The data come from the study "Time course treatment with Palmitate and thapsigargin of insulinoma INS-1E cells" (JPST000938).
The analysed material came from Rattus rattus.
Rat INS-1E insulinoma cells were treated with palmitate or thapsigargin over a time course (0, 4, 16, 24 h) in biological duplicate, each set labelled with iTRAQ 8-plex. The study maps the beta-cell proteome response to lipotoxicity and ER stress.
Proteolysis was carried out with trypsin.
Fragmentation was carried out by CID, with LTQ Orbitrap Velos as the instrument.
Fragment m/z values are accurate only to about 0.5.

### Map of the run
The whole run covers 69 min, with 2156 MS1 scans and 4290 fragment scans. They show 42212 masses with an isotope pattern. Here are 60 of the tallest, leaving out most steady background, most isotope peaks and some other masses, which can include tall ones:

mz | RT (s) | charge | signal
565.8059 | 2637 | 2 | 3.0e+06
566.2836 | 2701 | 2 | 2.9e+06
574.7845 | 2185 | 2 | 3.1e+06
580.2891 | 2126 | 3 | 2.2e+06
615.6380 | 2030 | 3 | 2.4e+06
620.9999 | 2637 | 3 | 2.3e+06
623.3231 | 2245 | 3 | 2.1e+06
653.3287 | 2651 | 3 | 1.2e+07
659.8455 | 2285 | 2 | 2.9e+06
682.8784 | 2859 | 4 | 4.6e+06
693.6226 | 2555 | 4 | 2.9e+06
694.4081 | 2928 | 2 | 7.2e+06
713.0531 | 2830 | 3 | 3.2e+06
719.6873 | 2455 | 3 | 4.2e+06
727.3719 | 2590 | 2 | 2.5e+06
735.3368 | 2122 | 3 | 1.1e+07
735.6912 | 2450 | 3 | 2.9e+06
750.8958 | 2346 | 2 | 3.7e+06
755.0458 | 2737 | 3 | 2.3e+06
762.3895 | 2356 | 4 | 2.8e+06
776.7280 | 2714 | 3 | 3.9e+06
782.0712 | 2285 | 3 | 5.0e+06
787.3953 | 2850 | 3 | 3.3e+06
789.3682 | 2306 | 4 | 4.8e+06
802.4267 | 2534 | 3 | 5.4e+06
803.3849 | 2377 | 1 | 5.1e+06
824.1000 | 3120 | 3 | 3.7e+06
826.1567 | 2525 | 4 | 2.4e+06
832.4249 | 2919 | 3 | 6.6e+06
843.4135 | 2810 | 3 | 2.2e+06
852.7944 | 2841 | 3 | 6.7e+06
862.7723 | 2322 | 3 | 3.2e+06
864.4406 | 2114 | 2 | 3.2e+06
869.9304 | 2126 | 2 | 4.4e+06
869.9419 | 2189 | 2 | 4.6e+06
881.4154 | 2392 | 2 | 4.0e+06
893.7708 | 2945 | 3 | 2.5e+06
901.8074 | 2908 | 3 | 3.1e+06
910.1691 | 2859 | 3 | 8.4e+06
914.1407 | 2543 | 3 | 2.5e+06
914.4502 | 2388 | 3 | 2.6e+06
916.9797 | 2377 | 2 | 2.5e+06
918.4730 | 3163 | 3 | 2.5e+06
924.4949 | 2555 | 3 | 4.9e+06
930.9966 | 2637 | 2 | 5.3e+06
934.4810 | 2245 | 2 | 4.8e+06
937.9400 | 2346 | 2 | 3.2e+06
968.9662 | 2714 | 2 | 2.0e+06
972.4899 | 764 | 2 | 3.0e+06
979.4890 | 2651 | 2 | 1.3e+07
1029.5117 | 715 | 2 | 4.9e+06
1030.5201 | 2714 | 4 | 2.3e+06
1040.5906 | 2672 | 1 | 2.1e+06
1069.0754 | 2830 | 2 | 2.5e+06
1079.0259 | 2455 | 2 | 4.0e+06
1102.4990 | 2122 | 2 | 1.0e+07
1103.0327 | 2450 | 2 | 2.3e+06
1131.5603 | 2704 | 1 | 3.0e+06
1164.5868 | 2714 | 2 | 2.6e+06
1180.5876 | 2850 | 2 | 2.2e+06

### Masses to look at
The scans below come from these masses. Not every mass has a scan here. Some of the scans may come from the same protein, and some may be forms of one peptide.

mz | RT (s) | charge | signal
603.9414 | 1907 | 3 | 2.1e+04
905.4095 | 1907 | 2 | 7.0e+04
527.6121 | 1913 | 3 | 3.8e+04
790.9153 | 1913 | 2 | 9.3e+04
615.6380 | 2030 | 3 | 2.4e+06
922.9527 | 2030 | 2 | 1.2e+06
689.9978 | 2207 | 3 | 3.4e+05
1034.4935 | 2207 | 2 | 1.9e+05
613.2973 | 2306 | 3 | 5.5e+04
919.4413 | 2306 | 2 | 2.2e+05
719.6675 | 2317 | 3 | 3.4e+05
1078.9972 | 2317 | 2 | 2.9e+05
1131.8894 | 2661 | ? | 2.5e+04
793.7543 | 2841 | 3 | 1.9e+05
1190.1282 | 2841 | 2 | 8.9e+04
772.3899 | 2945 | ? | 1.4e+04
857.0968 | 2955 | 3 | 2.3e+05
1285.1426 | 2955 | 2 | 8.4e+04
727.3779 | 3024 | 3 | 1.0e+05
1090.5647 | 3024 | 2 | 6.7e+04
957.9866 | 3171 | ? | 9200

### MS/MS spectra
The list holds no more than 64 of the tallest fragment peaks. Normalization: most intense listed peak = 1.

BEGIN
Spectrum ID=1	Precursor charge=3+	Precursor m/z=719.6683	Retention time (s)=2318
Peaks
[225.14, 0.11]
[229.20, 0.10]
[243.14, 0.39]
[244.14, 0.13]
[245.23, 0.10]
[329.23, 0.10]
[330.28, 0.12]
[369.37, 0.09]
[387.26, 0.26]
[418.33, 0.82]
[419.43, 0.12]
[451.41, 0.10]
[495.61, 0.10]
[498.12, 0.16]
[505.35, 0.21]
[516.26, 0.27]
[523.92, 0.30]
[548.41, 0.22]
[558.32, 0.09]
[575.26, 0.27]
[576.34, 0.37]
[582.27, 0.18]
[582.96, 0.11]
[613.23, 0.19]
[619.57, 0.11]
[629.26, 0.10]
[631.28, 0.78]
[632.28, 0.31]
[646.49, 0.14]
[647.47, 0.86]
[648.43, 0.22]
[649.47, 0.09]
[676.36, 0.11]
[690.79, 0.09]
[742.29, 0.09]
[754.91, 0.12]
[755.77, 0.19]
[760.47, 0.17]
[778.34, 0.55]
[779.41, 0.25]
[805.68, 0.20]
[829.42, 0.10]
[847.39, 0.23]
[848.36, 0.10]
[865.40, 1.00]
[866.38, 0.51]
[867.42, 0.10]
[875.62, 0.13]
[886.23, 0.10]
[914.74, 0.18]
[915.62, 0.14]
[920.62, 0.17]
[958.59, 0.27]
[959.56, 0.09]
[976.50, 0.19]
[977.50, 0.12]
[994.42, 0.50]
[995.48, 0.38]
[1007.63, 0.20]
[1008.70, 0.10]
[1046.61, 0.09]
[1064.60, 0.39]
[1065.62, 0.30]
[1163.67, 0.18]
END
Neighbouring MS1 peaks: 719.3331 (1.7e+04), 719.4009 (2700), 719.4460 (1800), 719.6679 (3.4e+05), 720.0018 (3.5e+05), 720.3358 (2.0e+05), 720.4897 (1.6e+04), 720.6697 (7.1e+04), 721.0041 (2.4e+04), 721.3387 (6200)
Plausible peptides:
1) [iTRAQ8plex]-ISAAASDSGVESFDEGSSH (confidence 0.99)
From: Epidermal growth factor receptor kinase substrate 8 (Eps8, F1M3L7, Rattus norvegicus)
Ion assignments: y2 at 243.14, y3 at 330.28, y4 at 387.26, y5 at 516.26, y6 at 631.28, y7 at 778.34, y8 at 865.40, y9 at 994.42, y12 2+ at 619.57, y15 2+ at 755.77, b1 at 418.33, b2 at 505.35, b4 at 647.47, b7 at 920.62, b8 at 1007.63, b9 at 1064.60, b10 at 1163.67, b10 2+ at 582.27, b15 2+ at 886.23, b16 2+ at 914.74, y2-H2O at 225.14, y6-H2O at 613.23, y8-H2O at 847.39, b9-H2O at 1046.61, b9-H2O 2+ at 523.92, b13-H2O 2+ at 754.91, a3 at 548.41, b1 iso1 at 419.43, y6 iso1 at 632.28, b4 iso1 at 648.43, y7 iso1 at 779.41, y8-H2O iso1 at 848.36, y8 iso1 at 866.38, y9 iso1 at 995.48, b8 iso1 at 1008.70, b9 iso1 at 1065.62

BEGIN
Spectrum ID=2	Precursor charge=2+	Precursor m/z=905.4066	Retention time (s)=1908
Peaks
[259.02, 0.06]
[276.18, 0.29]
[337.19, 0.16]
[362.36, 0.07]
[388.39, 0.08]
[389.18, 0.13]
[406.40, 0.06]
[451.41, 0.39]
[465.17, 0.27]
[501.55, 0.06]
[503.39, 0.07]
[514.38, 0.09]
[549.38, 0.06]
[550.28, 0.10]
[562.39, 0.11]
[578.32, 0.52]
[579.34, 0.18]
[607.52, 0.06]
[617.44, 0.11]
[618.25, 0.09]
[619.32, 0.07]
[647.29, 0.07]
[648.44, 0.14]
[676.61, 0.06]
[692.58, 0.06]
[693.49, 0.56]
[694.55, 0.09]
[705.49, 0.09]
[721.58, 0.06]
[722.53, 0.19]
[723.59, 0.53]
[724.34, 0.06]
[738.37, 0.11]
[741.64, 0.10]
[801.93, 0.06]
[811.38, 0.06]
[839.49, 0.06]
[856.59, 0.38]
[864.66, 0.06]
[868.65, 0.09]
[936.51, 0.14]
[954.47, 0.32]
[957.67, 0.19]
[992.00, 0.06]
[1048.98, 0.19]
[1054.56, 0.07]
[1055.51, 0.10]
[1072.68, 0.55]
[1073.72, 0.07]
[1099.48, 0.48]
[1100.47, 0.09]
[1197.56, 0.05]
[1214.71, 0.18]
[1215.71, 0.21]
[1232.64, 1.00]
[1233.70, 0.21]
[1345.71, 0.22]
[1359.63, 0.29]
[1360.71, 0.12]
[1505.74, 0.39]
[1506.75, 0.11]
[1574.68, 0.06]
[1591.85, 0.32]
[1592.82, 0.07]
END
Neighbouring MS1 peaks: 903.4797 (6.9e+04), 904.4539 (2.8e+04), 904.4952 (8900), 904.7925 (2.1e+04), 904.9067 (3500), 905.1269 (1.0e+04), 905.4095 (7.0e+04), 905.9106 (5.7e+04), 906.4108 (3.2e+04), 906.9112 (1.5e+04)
Plausible peptides:
1) [Acetyl]-M[Oxidation]M[Oxidation]QIC[Carbamidomethyl]DTYNQK[iTRAQ8plex] (confidence 0.99)
From: Mid1-interacting protein 1 (Mid1ip1, Q6P7D5, Rattus norvegicus)
Ion assignments: y1 at 451.41, y3 at 693.49, y4 at 856.59, y5 at 957.67, y6 at 1072.68, y7 at 1232.64, y8 at 1345.71, b2 at 337.19, b3 at 465.17, b4 at 578.32, b5 at 738.37, b7 at 954.47, b10 at 1359.63, y2-NH3 at 562.39, y3-NH3 at 676.61, y4-NH3 at 839.49, y6-H2O at 1054.56, y7-H2O at 1214.71, y7-NH3 at 1215.71, y10-H2O 2+ at 801.93, b7-H2O at 936.51, b8-H2O at 1099.48, a4 at 550.28, y3 iso1 at 694.55, y6 iso1 at 1073.72, y7 iso1 at 1233.70, b10 iso1 at 1360.71

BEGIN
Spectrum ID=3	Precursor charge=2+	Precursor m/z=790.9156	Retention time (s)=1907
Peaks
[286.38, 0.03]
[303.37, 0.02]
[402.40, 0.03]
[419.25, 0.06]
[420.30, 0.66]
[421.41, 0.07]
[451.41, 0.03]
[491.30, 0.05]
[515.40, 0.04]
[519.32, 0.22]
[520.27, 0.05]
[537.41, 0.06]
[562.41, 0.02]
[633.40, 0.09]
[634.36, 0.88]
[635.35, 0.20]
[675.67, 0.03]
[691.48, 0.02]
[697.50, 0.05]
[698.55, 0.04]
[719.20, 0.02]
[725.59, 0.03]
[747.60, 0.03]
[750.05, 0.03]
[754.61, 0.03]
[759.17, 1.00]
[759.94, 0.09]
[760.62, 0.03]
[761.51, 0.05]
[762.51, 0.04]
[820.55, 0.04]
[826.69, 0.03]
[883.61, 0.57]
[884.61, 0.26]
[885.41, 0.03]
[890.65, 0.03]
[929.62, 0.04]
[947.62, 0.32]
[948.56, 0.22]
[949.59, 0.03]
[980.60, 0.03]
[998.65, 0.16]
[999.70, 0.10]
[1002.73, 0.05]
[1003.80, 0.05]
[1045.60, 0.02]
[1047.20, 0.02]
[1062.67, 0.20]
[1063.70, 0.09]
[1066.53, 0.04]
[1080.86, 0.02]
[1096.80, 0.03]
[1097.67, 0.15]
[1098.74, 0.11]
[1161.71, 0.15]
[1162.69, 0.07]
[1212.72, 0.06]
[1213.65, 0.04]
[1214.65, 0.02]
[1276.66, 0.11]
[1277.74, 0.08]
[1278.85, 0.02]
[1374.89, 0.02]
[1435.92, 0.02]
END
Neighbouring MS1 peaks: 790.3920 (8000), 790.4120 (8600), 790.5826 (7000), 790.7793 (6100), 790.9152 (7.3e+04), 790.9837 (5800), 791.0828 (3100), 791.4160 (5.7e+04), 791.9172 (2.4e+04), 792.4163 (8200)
Plausible peptides:
1) [iTRAQ8plex]-DVN[Deamidated]GEM[Oxidation]VLVQR (confidence 0.98)
From: DNA repair protein RAD50 (Rad50, A6HEE0, Rattus norvegicus)
Ion assignments: y2 at 303.37, y3 at 402.40, y4 at 515.40, y6 at 761.51, y7 at 890.65, y8 at 947.62, y9 at 1062.67, y10 at 1161.71, b1 at 420.30, b2 at 519.32, b3 at 634.36, b4 at 691.48, b5 at 820.55, b7 at 1066.53, y8-H2O at 929.62, y9-NH3 at 1045.60, a2 at 491.30, b1 iso1 at 421.41, b2 iso1 at 520.27, b3 iso1 at 635.35, y8 iso1 at 948.56, y9 iso1 at 1063.70

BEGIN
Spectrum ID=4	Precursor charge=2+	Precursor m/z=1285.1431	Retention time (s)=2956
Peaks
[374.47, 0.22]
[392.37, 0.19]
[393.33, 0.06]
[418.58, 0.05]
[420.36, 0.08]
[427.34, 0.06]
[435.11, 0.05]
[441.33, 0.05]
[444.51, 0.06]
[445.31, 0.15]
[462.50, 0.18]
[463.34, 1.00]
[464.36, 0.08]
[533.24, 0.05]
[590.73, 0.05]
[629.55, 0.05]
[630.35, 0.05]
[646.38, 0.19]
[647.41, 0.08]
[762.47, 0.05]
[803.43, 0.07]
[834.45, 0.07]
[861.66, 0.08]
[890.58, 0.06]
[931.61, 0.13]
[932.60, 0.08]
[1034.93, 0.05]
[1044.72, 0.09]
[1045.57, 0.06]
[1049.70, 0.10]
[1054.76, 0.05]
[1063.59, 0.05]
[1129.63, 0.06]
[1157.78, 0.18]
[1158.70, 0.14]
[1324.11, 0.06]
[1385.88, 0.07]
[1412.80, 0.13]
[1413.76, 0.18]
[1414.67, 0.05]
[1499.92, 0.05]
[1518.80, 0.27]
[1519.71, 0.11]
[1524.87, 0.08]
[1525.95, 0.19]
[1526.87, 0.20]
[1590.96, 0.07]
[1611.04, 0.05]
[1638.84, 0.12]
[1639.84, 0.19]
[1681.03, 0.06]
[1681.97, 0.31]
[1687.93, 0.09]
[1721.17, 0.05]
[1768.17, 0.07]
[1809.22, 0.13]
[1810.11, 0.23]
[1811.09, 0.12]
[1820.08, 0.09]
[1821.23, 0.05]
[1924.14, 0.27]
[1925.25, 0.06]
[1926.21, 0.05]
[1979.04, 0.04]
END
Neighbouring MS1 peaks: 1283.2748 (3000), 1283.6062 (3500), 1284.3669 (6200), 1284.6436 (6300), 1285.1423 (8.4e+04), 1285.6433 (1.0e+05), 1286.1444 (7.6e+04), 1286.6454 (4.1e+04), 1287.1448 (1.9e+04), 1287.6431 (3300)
Plausible peptides:
1) [iTRAQ8plex]-SAPSLEYC[Carbamidomethyl]AELLGLDQDDLR (confidence 0.99)
From: Unconventional myosin-VI (Myo6, A0A8I6ACM8, Rattus norvegicus)
Ion assignments: y5 at 646.38, y8 at 931.61, y9 at 1044.72, y10 at 1157.78, y14 at 1681.03, y15 at 1810.11, b1 at 392.37, b2 at 463.34, b10 at 1412.80, b11 at 1525.95, b14 at 1809.22, b15 at 1924.14, y13-H2O at 1499.92, b2-H2O at 445.31, b4-H2O at 629.55, a6 at 861.66, a12 at 1611.04, b1 iso1 at 393.33, b2 iso1 at 464.36, y5 iso1 at 647.41, y8 iso1 at 932.60, y9 iso1 at 1045.57, y10 iso1 at 1158.70, b11 iso1 at 1526.87, y15 iso1 at 1811.09, b15 iso1 at 1925.25

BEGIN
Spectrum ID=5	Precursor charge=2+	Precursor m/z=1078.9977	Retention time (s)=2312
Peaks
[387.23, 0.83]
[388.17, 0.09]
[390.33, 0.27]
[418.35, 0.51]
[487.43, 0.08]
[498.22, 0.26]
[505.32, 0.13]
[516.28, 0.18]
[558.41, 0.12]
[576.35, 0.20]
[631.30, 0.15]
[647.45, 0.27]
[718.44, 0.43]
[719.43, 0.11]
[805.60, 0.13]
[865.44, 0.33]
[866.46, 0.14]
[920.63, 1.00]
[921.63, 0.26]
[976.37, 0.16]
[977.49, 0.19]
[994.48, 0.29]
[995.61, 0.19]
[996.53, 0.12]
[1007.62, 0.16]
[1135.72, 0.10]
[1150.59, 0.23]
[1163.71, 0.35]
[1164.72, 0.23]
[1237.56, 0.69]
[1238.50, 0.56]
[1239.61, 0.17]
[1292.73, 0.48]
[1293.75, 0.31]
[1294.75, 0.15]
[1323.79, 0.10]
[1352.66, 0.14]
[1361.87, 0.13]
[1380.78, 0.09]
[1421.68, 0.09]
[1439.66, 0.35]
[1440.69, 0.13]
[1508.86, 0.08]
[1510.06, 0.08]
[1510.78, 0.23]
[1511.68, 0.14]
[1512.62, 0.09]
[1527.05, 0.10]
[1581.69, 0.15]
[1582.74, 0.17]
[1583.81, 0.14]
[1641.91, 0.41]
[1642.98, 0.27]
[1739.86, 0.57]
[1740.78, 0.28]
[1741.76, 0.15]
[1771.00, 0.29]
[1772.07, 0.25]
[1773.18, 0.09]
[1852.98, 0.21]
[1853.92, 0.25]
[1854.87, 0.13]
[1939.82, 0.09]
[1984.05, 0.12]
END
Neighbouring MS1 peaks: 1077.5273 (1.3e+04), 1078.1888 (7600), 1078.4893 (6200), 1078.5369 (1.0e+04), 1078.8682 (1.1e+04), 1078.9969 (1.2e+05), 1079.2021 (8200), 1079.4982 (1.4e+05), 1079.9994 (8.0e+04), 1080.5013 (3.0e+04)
The same neutral mass as scan 1, in a different charge state and at about the same time. Recurring here: that scan's b7, b8, b10, y4, y5, y6, y8 and y9.
Plausible peptides:
1) [iTRAQ8plex]-ISAAASDSGVESFDEGSSH (confidence 0.99)
From: Epidermal growth factor receptor kinase substrate 8 (Eps8, F1M3L7, Rattus norvegicus)
Ion assignments: y4 at 387.23, y5 at 516.28, y6 at 631.30, y8 at 865.44, y9 at 994.48, y11 at 1150.59, y12 at 1237.56, y13 at 1352.66, y14 at 1439.66, y15 at 1510.78, y16 at 1581.69, y18 at 1739.86, b1 at 418.35, b2 at 505.32, b4 at 647.45, b5 at 718.44, b6 at 805.60, b7 at 920.63, b8 at 1007.62, b10 at 1163.71, b11 at 1292.73, b14 at 1641.91, b15 at 1771.00, y9-H2O at 976.37, y14-H2O at 1421.68, b2-H2O at 487.43, b3-H2O at 558.41, b12-H2O at 1361.87, b13-H2O at 1508.86, b18-H2O at 1984.05, a1 at 390.33, a10 at 1135.72, y4 iso1 at 388.17, b5 iso1 at 719.43, y8 iso1 at 866.46, b7 iso1 at 921.63, y9 iso1 at 995.61, b10 iso1 at 1164.72, y12 iso1 at 1238.50, b11 iso1 at 1293.75, y14 iso1 at 1440.69, y15 iso1 at 1511.68, y16 iso1 at 1582.74, b14 iso1 at 1642.98, y18 iso1 at 1740.78, b15 iso1 at 1772.07

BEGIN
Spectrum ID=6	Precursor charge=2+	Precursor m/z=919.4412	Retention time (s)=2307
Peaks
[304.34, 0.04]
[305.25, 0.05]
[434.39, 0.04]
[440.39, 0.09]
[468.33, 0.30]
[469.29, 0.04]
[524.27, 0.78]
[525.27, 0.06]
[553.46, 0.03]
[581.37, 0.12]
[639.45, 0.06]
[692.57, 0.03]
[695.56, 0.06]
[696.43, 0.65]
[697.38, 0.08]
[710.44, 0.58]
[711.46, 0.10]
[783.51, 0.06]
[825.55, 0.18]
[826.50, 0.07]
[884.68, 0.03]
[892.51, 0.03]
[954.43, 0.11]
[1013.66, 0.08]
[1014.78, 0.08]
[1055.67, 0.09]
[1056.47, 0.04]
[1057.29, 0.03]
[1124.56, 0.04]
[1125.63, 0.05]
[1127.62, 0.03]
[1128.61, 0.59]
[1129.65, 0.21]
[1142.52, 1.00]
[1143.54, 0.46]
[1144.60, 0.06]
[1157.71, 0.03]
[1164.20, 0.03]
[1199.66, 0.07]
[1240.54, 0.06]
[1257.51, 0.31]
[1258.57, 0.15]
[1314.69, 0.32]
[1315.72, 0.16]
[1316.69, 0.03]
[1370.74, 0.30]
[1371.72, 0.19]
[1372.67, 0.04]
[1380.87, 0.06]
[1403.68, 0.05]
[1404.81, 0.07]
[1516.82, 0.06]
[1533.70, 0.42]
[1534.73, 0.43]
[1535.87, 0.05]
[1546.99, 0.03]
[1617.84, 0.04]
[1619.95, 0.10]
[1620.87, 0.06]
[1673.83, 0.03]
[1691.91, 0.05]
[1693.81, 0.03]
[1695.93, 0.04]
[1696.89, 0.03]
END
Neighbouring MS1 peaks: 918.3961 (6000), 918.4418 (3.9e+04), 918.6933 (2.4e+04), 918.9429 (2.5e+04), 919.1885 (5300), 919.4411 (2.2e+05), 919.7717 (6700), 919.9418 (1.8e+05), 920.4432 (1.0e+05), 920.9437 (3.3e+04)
Plausible peptides:
1) [iTRAQ8plex]-YLDSTEDADSYVR (confidence 0.99)
From: Sprouty-related, EVH1 domain-containing protein 2 (Spred2, Q3C2P8, Rattus norvegicus)
Ion assignments: y4 at 524.27, y5 at 639.45, y6 at 710.44, y7 at 825.55, y8 at 954.43, y9 at 1055.67, y10 at 1142.52, y11 at 1257.51, y12 at 1370.74, b1 at 468.33, b2 at 581.37, b3 at 696.43, b4 at 783.51, b6 at 1013.66, b7 at 1128.61, b8 at 1199.66, b9 at 1314.69, y10-H2O at 1124.56, y11-NH3 at 1240.54, a1 at 440.39, a2 at 553.46, b1 iso1 at 469.29, y4 iso1 at 525.27, b3 iso1 at 697.38, y6 iso1 at 711.46, y7 iso1 at 826.50, b7 iso1 at 1129.65, y10 iso1 at 1143.54, y11 iso1 at 1258.57, b9 iso1 at 1315.72, y12 iso1 at 1371.72

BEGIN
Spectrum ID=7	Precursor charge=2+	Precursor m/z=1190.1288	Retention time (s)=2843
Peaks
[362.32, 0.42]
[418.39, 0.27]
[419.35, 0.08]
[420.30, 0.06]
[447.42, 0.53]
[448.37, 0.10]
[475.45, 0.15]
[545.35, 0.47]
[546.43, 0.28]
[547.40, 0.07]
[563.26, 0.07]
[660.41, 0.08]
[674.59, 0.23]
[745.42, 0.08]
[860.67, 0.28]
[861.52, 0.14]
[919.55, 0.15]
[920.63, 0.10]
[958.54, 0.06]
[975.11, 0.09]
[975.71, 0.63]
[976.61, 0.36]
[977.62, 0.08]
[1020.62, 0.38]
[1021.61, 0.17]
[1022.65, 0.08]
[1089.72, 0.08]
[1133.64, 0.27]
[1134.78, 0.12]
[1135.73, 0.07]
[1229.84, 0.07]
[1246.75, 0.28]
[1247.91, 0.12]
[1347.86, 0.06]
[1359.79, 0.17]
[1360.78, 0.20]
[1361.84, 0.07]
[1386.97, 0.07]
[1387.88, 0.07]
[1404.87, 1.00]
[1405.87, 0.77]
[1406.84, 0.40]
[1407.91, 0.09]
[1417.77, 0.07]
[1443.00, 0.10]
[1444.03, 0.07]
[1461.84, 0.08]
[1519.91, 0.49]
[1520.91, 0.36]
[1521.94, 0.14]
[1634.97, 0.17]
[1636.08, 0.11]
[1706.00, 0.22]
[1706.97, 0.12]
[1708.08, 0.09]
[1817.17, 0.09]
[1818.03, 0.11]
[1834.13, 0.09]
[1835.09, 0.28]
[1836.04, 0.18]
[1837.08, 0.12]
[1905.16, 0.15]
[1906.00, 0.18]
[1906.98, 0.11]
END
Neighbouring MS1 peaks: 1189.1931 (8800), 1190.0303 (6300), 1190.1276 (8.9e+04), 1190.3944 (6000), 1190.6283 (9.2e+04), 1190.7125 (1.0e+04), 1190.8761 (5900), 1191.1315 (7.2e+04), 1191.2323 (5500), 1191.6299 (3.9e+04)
Plausible peptides:
1) [iTRAQ8plex]-GLAQADDGTLITC[Carbamidomethyl]VDSGILR (confidence 0.99)
From: Testis expressed 54 (Wdr74, B0BNI2, Rattus norvegicus)
Ion assignments: y5 at 545.35, y6 at 660.41, y8 at 919.55, y9 at 1020.62, y12 at 1347.86, y13 at 1404.87, y14 at 1519.91, y15 at 1634.97, y16 at 1706.00, y17 at 1834.13, y18 at 1905.16, b1 at 362.32, b2 at 475.45, b4 at 674.59, b5 at 745.42, b6 at 860.67, b7 at 975.71, b11 at 1359.79, b15 at 1835.09, y13-H2O at 1386.97, b7-NH3 at 958.54, b12-H2O at 1443.00, b15-NH3 at 1818.03, a2 at 447.42, b9 or y10 at 1133.64, y11 or b10 at 1246.75, b15-H2O or y17-NH3 at 1817.17, b6 iso1 at 861.52, y8 iso1 at 920.63, b7 iso1 at 976.61, y9 iso1 at 1021.61, y13 iso1 at 1405.87, b12-H2O iso1 at 1444.03, y14 iso1 at 1520.91, y15 iso1 at 1636.08, y16 iso1 at 1706.97, b15 iso1 at 1836.04, y18 iso1 at 1906.00

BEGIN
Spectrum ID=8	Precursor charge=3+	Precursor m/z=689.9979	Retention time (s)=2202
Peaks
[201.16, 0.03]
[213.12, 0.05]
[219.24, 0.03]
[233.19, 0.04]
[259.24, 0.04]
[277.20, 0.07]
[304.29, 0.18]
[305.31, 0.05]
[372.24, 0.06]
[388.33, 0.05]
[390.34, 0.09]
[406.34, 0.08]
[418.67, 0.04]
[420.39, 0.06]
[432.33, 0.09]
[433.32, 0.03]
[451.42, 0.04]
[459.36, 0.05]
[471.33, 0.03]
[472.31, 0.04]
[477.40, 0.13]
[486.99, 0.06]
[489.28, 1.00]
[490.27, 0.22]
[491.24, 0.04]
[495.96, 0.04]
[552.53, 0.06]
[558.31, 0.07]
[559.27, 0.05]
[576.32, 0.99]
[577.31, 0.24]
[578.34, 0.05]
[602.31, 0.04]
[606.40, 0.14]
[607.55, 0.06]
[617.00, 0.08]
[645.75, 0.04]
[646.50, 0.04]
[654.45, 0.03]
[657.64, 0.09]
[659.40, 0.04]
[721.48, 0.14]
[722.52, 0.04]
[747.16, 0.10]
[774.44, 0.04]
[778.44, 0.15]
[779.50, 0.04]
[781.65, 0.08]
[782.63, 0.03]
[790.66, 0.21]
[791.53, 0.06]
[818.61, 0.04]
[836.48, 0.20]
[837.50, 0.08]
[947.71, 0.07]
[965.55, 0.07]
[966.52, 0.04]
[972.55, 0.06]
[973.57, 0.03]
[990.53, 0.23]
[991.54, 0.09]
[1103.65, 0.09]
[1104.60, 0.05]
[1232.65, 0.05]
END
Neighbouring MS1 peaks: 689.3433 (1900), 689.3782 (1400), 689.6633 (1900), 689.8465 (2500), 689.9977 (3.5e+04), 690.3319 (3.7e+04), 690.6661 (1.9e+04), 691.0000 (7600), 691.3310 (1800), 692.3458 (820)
Plausible peptides:
1) [iTRAQ8plex]-TAEDGPDLEM[Oxidation]LSGQER (confidence 0.99)
From: Peptidyl-prolyl cis-trans isomerase FKBP8 (Fkbp8, Q3B7U9, Rattus norvegicus)
Ion assignments: y2 at 304.29, y3 at 432.33, y4 at 489.28, y5 at 576.32, y7 at 836.48, y8 at 965.55, b1 at 406.34, b2 at 477.40, b3 at 606.40, b4 at 721.48, b5 at 778.44, b7 at 990.53, b8 at 1103.65, b8 2+ at 552.53, b9 at 1232.65, b9 2+ at 617.00, b11 2+ at 747.16, b12 2+ at 790.66, b15 2+ at 947.71, y4-H2O at 471.33, y4-NH3 at 472.31, y5-H2O at 558.31, b2-H2O at 459.36, b7-H2O at 972.55, y3 iso1 at 433.32, y4 iso1 at 490.27, y5 iso1 at 577.31, b3 iso1 at 607.55, b4 iso1 at 722.52, b5 iso1 at 779.50, y7 iso1 at 837.50, y8 iso1 at 966.52, b7-H2O iso1 at 973.57, b7 iso1 at 991.54, b8 iso1 at 1104.60

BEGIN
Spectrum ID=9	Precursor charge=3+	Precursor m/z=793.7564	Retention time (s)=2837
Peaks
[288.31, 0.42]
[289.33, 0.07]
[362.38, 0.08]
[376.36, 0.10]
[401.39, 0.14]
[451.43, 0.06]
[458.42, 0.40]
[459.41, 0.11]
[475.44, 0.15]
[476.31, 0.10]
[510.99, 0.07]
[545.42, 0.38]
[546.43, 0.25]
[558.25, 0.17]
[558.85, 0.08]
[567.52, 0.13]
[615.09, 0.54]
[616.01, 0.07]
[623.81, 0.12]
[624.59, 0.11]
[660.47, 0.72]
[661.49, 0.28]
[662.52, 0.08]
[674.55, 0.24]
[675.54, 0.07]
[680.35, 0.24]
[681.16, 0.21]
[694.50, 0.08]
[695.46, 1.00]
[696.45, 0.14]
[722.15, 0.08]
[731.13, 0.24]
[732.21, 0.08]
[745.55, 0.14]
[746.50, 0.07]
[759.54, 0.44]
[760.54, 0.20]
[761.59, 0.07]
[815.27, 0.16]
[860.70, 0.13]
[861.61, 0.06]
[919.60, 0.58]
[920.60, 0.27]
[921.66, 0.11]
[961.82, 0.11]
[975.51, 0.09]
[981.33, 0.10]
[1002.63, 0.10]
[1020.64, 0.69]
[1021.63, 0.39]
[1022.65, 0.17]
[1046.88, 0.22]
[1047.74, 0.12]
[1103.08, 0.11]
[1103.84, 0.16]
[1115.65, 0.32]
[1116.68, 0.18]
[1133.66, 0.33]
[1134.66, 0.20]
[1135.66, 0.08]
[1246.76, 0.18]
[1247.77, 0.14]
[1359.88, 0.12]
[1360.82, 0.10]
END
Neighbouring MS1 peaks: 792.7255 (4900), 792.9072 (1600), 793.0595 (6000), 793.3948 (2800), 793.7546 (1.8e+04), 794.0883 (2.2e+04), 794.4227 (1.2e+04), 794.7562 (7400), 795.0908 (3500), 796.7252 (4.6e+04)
The same neutral mass as scan 7, at another charge and at about the same time. Shared peaks include scan 7's b4, b5, b7, b11, y5, y6, y8 and y9.
Plausible peptides:
1) [iTRAQ8plex]-GLAQADDGTLITC[Carbamidomethyl]VDSGILR (confidence 0.99)
From: Testis expressed 54 (Wdr74, B0BNI2, Rattus norvegicus)
Ion assignments: y2 at 288.31, y3 at 401.39, y4 at 458.42, y5 at 545.42, y6 at 660.47, y7 at 759.54, y8 at 919.60, y9 at 1020.64, y9 2+ at 510.99, y10 2+ at 567.52, b1 at 362.38, b2 at 475.44, b4 at 674.55, b5 at 745.55, b7 at 975.51, b11 at 1359.88, b11 2+ at 680.35, b12 2+ at 731.13, b16 2+ at 961.82, b18 2+ at 1046.88, b19 2+ at 1103.08, y9-H2O at 1002.63, b9-H2O at 1115.65, b12-H2O 2+ at 722.15, b17-H2O 2+ at 981.33, b10-H2O 2+ or y11-H2O 2+ at 615.09, y11 2+ or b10 2+ at 623.81, b14 2+ or b6 at 860.70, y10 or b9 at 1133.66, y11 or b10 at 1246.76, y4 iso1 at 459.41, y6 iso1 at 661.49, b4 iso1 at 675.54, b5 iso1 at 746.50, y8 iso1 at 920.60, y9 iso1 at 1021.63, b11 iso1 at 1360.82

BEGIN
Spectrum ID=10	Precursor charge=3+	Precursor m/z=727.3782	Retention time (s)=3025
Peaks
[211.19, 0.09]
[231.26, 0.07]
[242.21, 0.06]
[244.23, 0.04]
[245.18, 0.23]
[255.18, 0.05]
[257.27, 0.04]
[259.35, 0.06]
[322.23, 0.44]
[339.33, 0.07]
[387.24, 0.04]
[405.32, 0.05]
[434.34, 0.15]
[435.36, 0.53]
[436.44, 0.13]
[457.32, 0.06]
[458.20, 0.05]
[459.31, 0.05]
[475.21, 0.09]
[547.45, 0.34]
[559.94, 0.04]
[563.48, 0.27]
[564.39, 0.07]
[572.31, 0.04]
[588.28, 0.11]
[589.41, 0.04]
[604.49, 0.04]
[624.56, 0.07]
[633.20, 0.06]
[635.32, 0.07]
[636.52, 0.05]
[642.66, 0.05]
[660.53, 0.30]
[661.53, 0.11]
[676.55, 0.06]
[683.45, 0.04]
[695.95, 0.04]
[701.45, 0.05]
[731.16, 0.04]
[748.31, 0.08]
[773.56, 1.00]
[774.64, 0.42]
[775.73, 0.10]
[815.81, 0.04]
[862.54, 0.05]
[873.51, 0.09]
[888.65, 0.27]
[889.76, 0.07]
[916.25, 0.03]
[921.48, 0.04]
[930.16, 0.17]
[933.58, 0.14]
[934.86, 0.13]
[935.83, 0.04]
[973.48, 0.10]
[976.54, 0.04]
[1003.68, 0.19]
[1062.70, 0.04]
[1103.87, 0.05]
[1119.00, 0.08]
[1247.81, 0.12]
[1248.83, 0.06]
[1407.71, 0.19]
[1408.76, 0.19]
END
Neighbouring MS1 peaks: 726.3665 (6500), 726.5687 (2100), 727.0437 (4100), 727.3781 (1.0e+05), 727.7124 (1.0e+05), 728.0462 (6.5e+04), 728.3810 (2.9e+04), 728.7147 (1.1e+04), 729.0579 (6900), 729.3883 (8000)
Plausible peptides:
1) [iTRAQ8plex]-EIILDDDEC[Carbamidomethyl]PLQIFR (confidence 0.99)
From: Afadin (Afdn, O35889, Rattus norvegicus)
Ion assignments: y2 at 322.23, y3 at 435.36, y4 at 563.48, y5 at 676.55, y7 at 933.58, y8 at 1062.70, b1 at 434.34, b2 at 547.45, b3 at 660.53, b5 at 888.65, b6 at 1003.68, b7 2+ at 559.94, b8 at 1247.81, b8 2+ at 624.56, b12 2+ at 873.51, b13 2+ at 930.16, y6 or b4 at 773.56, y11 or b9 at 1407.71, y3 iso1 at 436.44, y4 iso1 at 564.39, b3 iso1 at 661.53, b5 iso1 at 889.76, b8 iso1 at 1248.83

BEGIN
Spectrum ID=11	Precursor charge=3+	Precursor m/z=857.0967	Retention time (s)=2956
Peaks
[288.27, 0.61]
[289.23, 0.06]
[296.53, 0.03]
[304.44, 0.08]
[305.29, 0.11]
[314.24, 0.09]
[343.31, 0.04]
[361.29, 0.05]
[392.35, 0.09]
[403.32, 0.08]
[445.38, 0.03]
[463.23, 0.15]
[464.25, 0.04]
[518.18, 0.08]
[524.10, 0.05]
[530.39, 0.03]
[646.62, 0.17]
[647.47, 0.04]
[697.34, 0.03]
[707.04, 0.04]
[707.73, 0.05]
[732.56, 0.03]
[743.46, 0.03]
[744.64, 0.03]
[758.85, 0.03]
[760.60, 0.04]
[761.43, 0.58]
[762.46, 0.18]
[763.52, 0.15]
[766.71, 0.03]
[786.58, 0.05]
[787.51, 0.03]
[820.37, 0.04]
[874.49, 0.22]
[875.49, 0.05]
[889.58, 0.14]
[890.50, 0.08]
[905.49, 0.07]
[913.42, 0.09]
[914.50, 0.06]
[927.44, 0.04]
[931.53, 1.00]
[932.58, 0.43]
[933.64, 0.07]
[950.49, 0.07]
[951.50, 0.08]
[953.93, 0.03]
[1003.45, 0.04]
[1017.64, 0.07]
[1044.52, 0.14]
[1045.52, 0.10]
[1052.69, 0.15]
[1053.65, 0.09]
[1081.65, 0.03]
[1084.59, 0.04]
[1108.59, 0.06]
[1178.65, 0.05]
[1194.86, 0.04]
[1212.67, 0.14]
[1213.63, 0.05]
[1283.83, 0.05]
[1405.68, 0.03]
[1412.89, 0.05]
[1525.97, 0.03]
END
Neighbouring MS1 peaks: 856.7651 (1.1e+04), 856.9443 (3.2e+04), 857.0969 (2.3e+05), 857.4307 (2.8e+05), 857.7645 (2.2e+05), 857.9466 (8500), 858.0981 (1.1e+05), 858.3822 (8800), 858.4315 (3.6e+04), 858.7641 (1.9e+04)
The same neutral mass as scan 4, at another charge and at about the same time. The peaks in common include scan 4's b1, b2, b10, b11, y8 and y9.
Plausible peptides:
1) [iTRAQ8plex]-SAPSLEYC[Carbamidomethyl]AELLGLDQDDLR (confidence 0.99)
From: Unconventional myosin-VI (Myo6, A0A8I6ACM8, Rattus norvegicus)
Ion assignments: y2 at 288.27, y3 at 403.32, y6 at 761.43, y7 at 874.49, y8 at 931.53, y9 at 1044.52, y15 2+ at 905.49, b1 at 392.35, b2 at 463.23, b4 at 647.47, b5 at 760.60, b6 at 889.58, b7 at 1052.69, b8 at 1212.67, b9 at 1283.83, b10 at 1412.89, b10 2+ at 707.04, b11 at 1525.97, y8-H2O at 913.42, b16-H2O 2+ at 1017.64, a5 at 732.56, b2 iso1 at 464.25, y6 iso1 at 762.46, y7 iso1 at 875.49, b6 iso1 at 890.50, y8 iso1 at 932.58, y9 iso1 at 1045.52, b7 iso1 at 1053.65, b8 iso1 at 1213.63

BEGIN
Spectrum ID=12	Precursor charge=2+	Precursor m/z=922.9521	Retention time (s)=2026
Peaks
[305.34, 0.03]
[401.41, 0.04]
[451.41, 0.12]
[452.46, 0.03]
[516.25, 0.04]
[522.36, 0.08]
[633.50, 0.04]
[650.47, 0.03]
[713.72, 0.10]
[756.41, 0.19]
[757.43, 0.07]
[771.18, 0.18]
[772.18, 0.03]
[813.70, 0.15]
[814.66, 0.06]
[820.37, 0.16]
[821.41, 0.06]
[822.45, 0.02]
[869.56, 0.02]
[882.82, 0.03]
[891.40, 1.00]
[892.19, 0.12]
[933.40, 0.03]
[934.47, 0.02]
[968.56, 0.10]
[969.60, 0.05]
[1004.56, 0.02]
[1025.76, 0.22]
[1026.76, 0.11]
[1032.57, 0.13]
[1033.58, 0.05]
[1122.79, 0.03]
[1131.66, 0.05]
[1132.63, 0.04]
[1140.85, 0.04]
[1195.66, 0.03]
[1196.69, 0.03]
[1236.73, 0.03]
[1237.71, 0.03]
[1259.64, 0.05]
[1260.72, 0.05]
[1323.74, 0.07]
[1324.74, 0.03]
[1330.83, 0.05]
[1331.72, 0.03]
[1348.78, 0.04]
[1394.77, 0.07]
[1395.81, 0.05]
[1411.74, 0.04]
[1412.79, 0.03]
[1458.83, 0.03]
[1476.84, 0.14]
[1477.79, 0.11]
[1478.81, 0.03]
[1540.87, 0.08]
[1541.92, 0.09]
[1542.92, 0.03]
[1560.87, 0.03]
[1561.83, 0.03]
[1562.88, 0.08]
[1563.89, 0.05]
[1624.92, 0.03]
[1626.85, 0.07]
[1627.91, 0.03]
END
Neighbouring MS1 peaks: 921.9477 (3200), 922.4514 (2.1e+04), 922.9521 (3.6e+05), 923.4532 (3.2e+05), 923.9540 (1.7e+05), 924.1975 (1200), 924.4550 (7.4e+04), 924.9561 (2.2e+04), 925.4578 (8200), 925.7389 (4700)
Plausible peptides:
1) [Acetyl]-M[Oxidation]DDREDLVYQAK[iTRAQ8plex] (confidence 0.99)
From: 14-3-3 protein epsilon (Ywhae, P62260, Rattus norvegicus)
Ion assignments: y1 at 451.41, y2 at 522.36, y3 at 650.47, y4 at 813.70, y6 at 1025.76, y7 at 1140.85, y9 2+ at 713.72, y10 at 1540.87, y10 2+ at 771.18, b2 at 305.34, b6 at 820.37, b7 at 933.40, b8 at 1032.57, b9 at 1195.66, b10 at 1323.74, b11 at 1394.77, y3-NH3 at 633.50, y7-H2O at 1122.79, a8 at 1004.56, y1 iso1 at 452.46, y4 iso1 at 814.66, b6 iso1 at 821.41, b7 iso1 at 934.47, y6 iso1 at 1026.76, b8 iso1 at 1033.58, b9 iso1 at 1196.69, b10 iso1 at 1324.74, b11 iso1 at 1395.81, y10 iso1 at 1541.92

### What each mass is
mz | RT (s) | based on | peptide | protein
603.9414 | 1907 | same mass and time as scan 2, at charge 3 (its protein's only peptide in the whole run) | [Acetyl]-M[Oxidation]M[Oxidation]QIC[Carbamidomethyl]DTYNQK[iTRAQ8plex] | Mid1ip1 (rests on one peptide)
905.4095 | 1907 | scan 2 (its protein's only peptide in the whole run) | [Acetyl]-M[Oxidation]M[Oxidation]QIC[Carbamidomethyl]DTYNQK[iTRAQ8plex] | Mid1ip1 (rests on one peptide)
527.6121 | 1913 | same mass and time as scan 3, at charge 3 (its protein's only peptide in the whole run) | [iTRAQ8plex]-DVN[Deamidated]GEM[Oxidation]VLVQR | Rad50 (rests on one peptide)
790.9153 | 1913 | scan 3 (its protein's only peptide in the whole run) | [iTRAQ8plex]-DVN[Deamidated]GEM[Oxidation]VLVQR | Rad50 (rests on one peptide)
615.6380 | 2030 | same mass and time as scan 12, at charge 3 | [Acetyl]-M[Oxidation]DDREDLVYQAK[iTRAQ8plex] | Ywhae
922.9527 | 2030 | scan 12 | [Acetyl]-M[Oxidation]DDREDLVYQAK[iTRAQ8plex] | Ywhae
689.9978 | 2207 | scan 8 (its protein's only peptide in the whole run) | [iTRAQ8plex]-TAEDGPDLEM[Oxidation]LSGQER | Fkbp8 (rests on one peptide)
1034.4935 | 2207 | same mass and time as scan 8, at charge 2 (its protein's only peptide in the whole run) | [iTRAQ8plex]-TAEDGPDLEM[Oxidation]LSGQER | Fkbp8 (rests on one peptide)
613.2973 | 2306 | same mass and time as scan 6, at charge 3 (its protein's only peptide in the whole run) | [iTRAQ8plex]-YLDSTEDADSYVR | Spred2 (rests on one peptide)
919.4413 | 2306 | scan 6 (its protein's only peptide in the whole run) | [iTRAQ8plex]-YLDSTEDADSYVR | Spred2 (rests on one peptide)
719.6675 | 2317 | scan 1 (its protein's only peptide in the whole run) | [iTRAQ8plex]-ISAAASDSGVESFDEGSSH | Eps8 (rests on one peptide)
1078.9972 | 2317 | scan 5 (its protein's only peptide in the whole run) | [iTRAQ8plex]-ISAAASDSGVESFDEGSSH | Eps8 (rests on one peptide)
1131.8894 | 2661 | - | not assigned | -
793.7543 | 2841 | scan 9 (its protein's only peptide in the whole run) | [iTRAQ8plex]-GLAQADDGTLITC[Carbamidomethyl]VDSGILR | Wdr74 (rests on one peptide)
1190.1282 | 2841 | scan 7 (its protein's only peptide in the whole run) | [iTRAQ8plex]-GLAQADDGTLITC[Carbamidomethyl]VDSGILR | Wdr74 (rests on one peptide)
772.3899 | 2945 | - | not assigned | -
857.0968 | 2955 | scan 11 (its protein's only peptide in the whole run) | [iTRAQ8plex]-SAPSLEYC[Carbamidomethyl]AELLGLDQDDLR | Myo6 (rests on one peptide)
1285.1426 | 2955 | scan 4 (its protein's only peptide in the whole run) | [iTRAQ8plex]-SAPSLEYC[Carbamidomethyl]AELLGLDQDDLR | Myo6 (rests on one peptide)
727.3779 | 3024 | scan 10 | [iTRAQ8plex]-EIILDDDEC[Carbamidomethyl]PLQIFR | Afdn
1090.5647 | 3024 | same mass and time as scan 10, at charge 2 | [iTRAQ8plex]-EIILDDDEC[Carbamidomethyl]PLQIFR | Afdn
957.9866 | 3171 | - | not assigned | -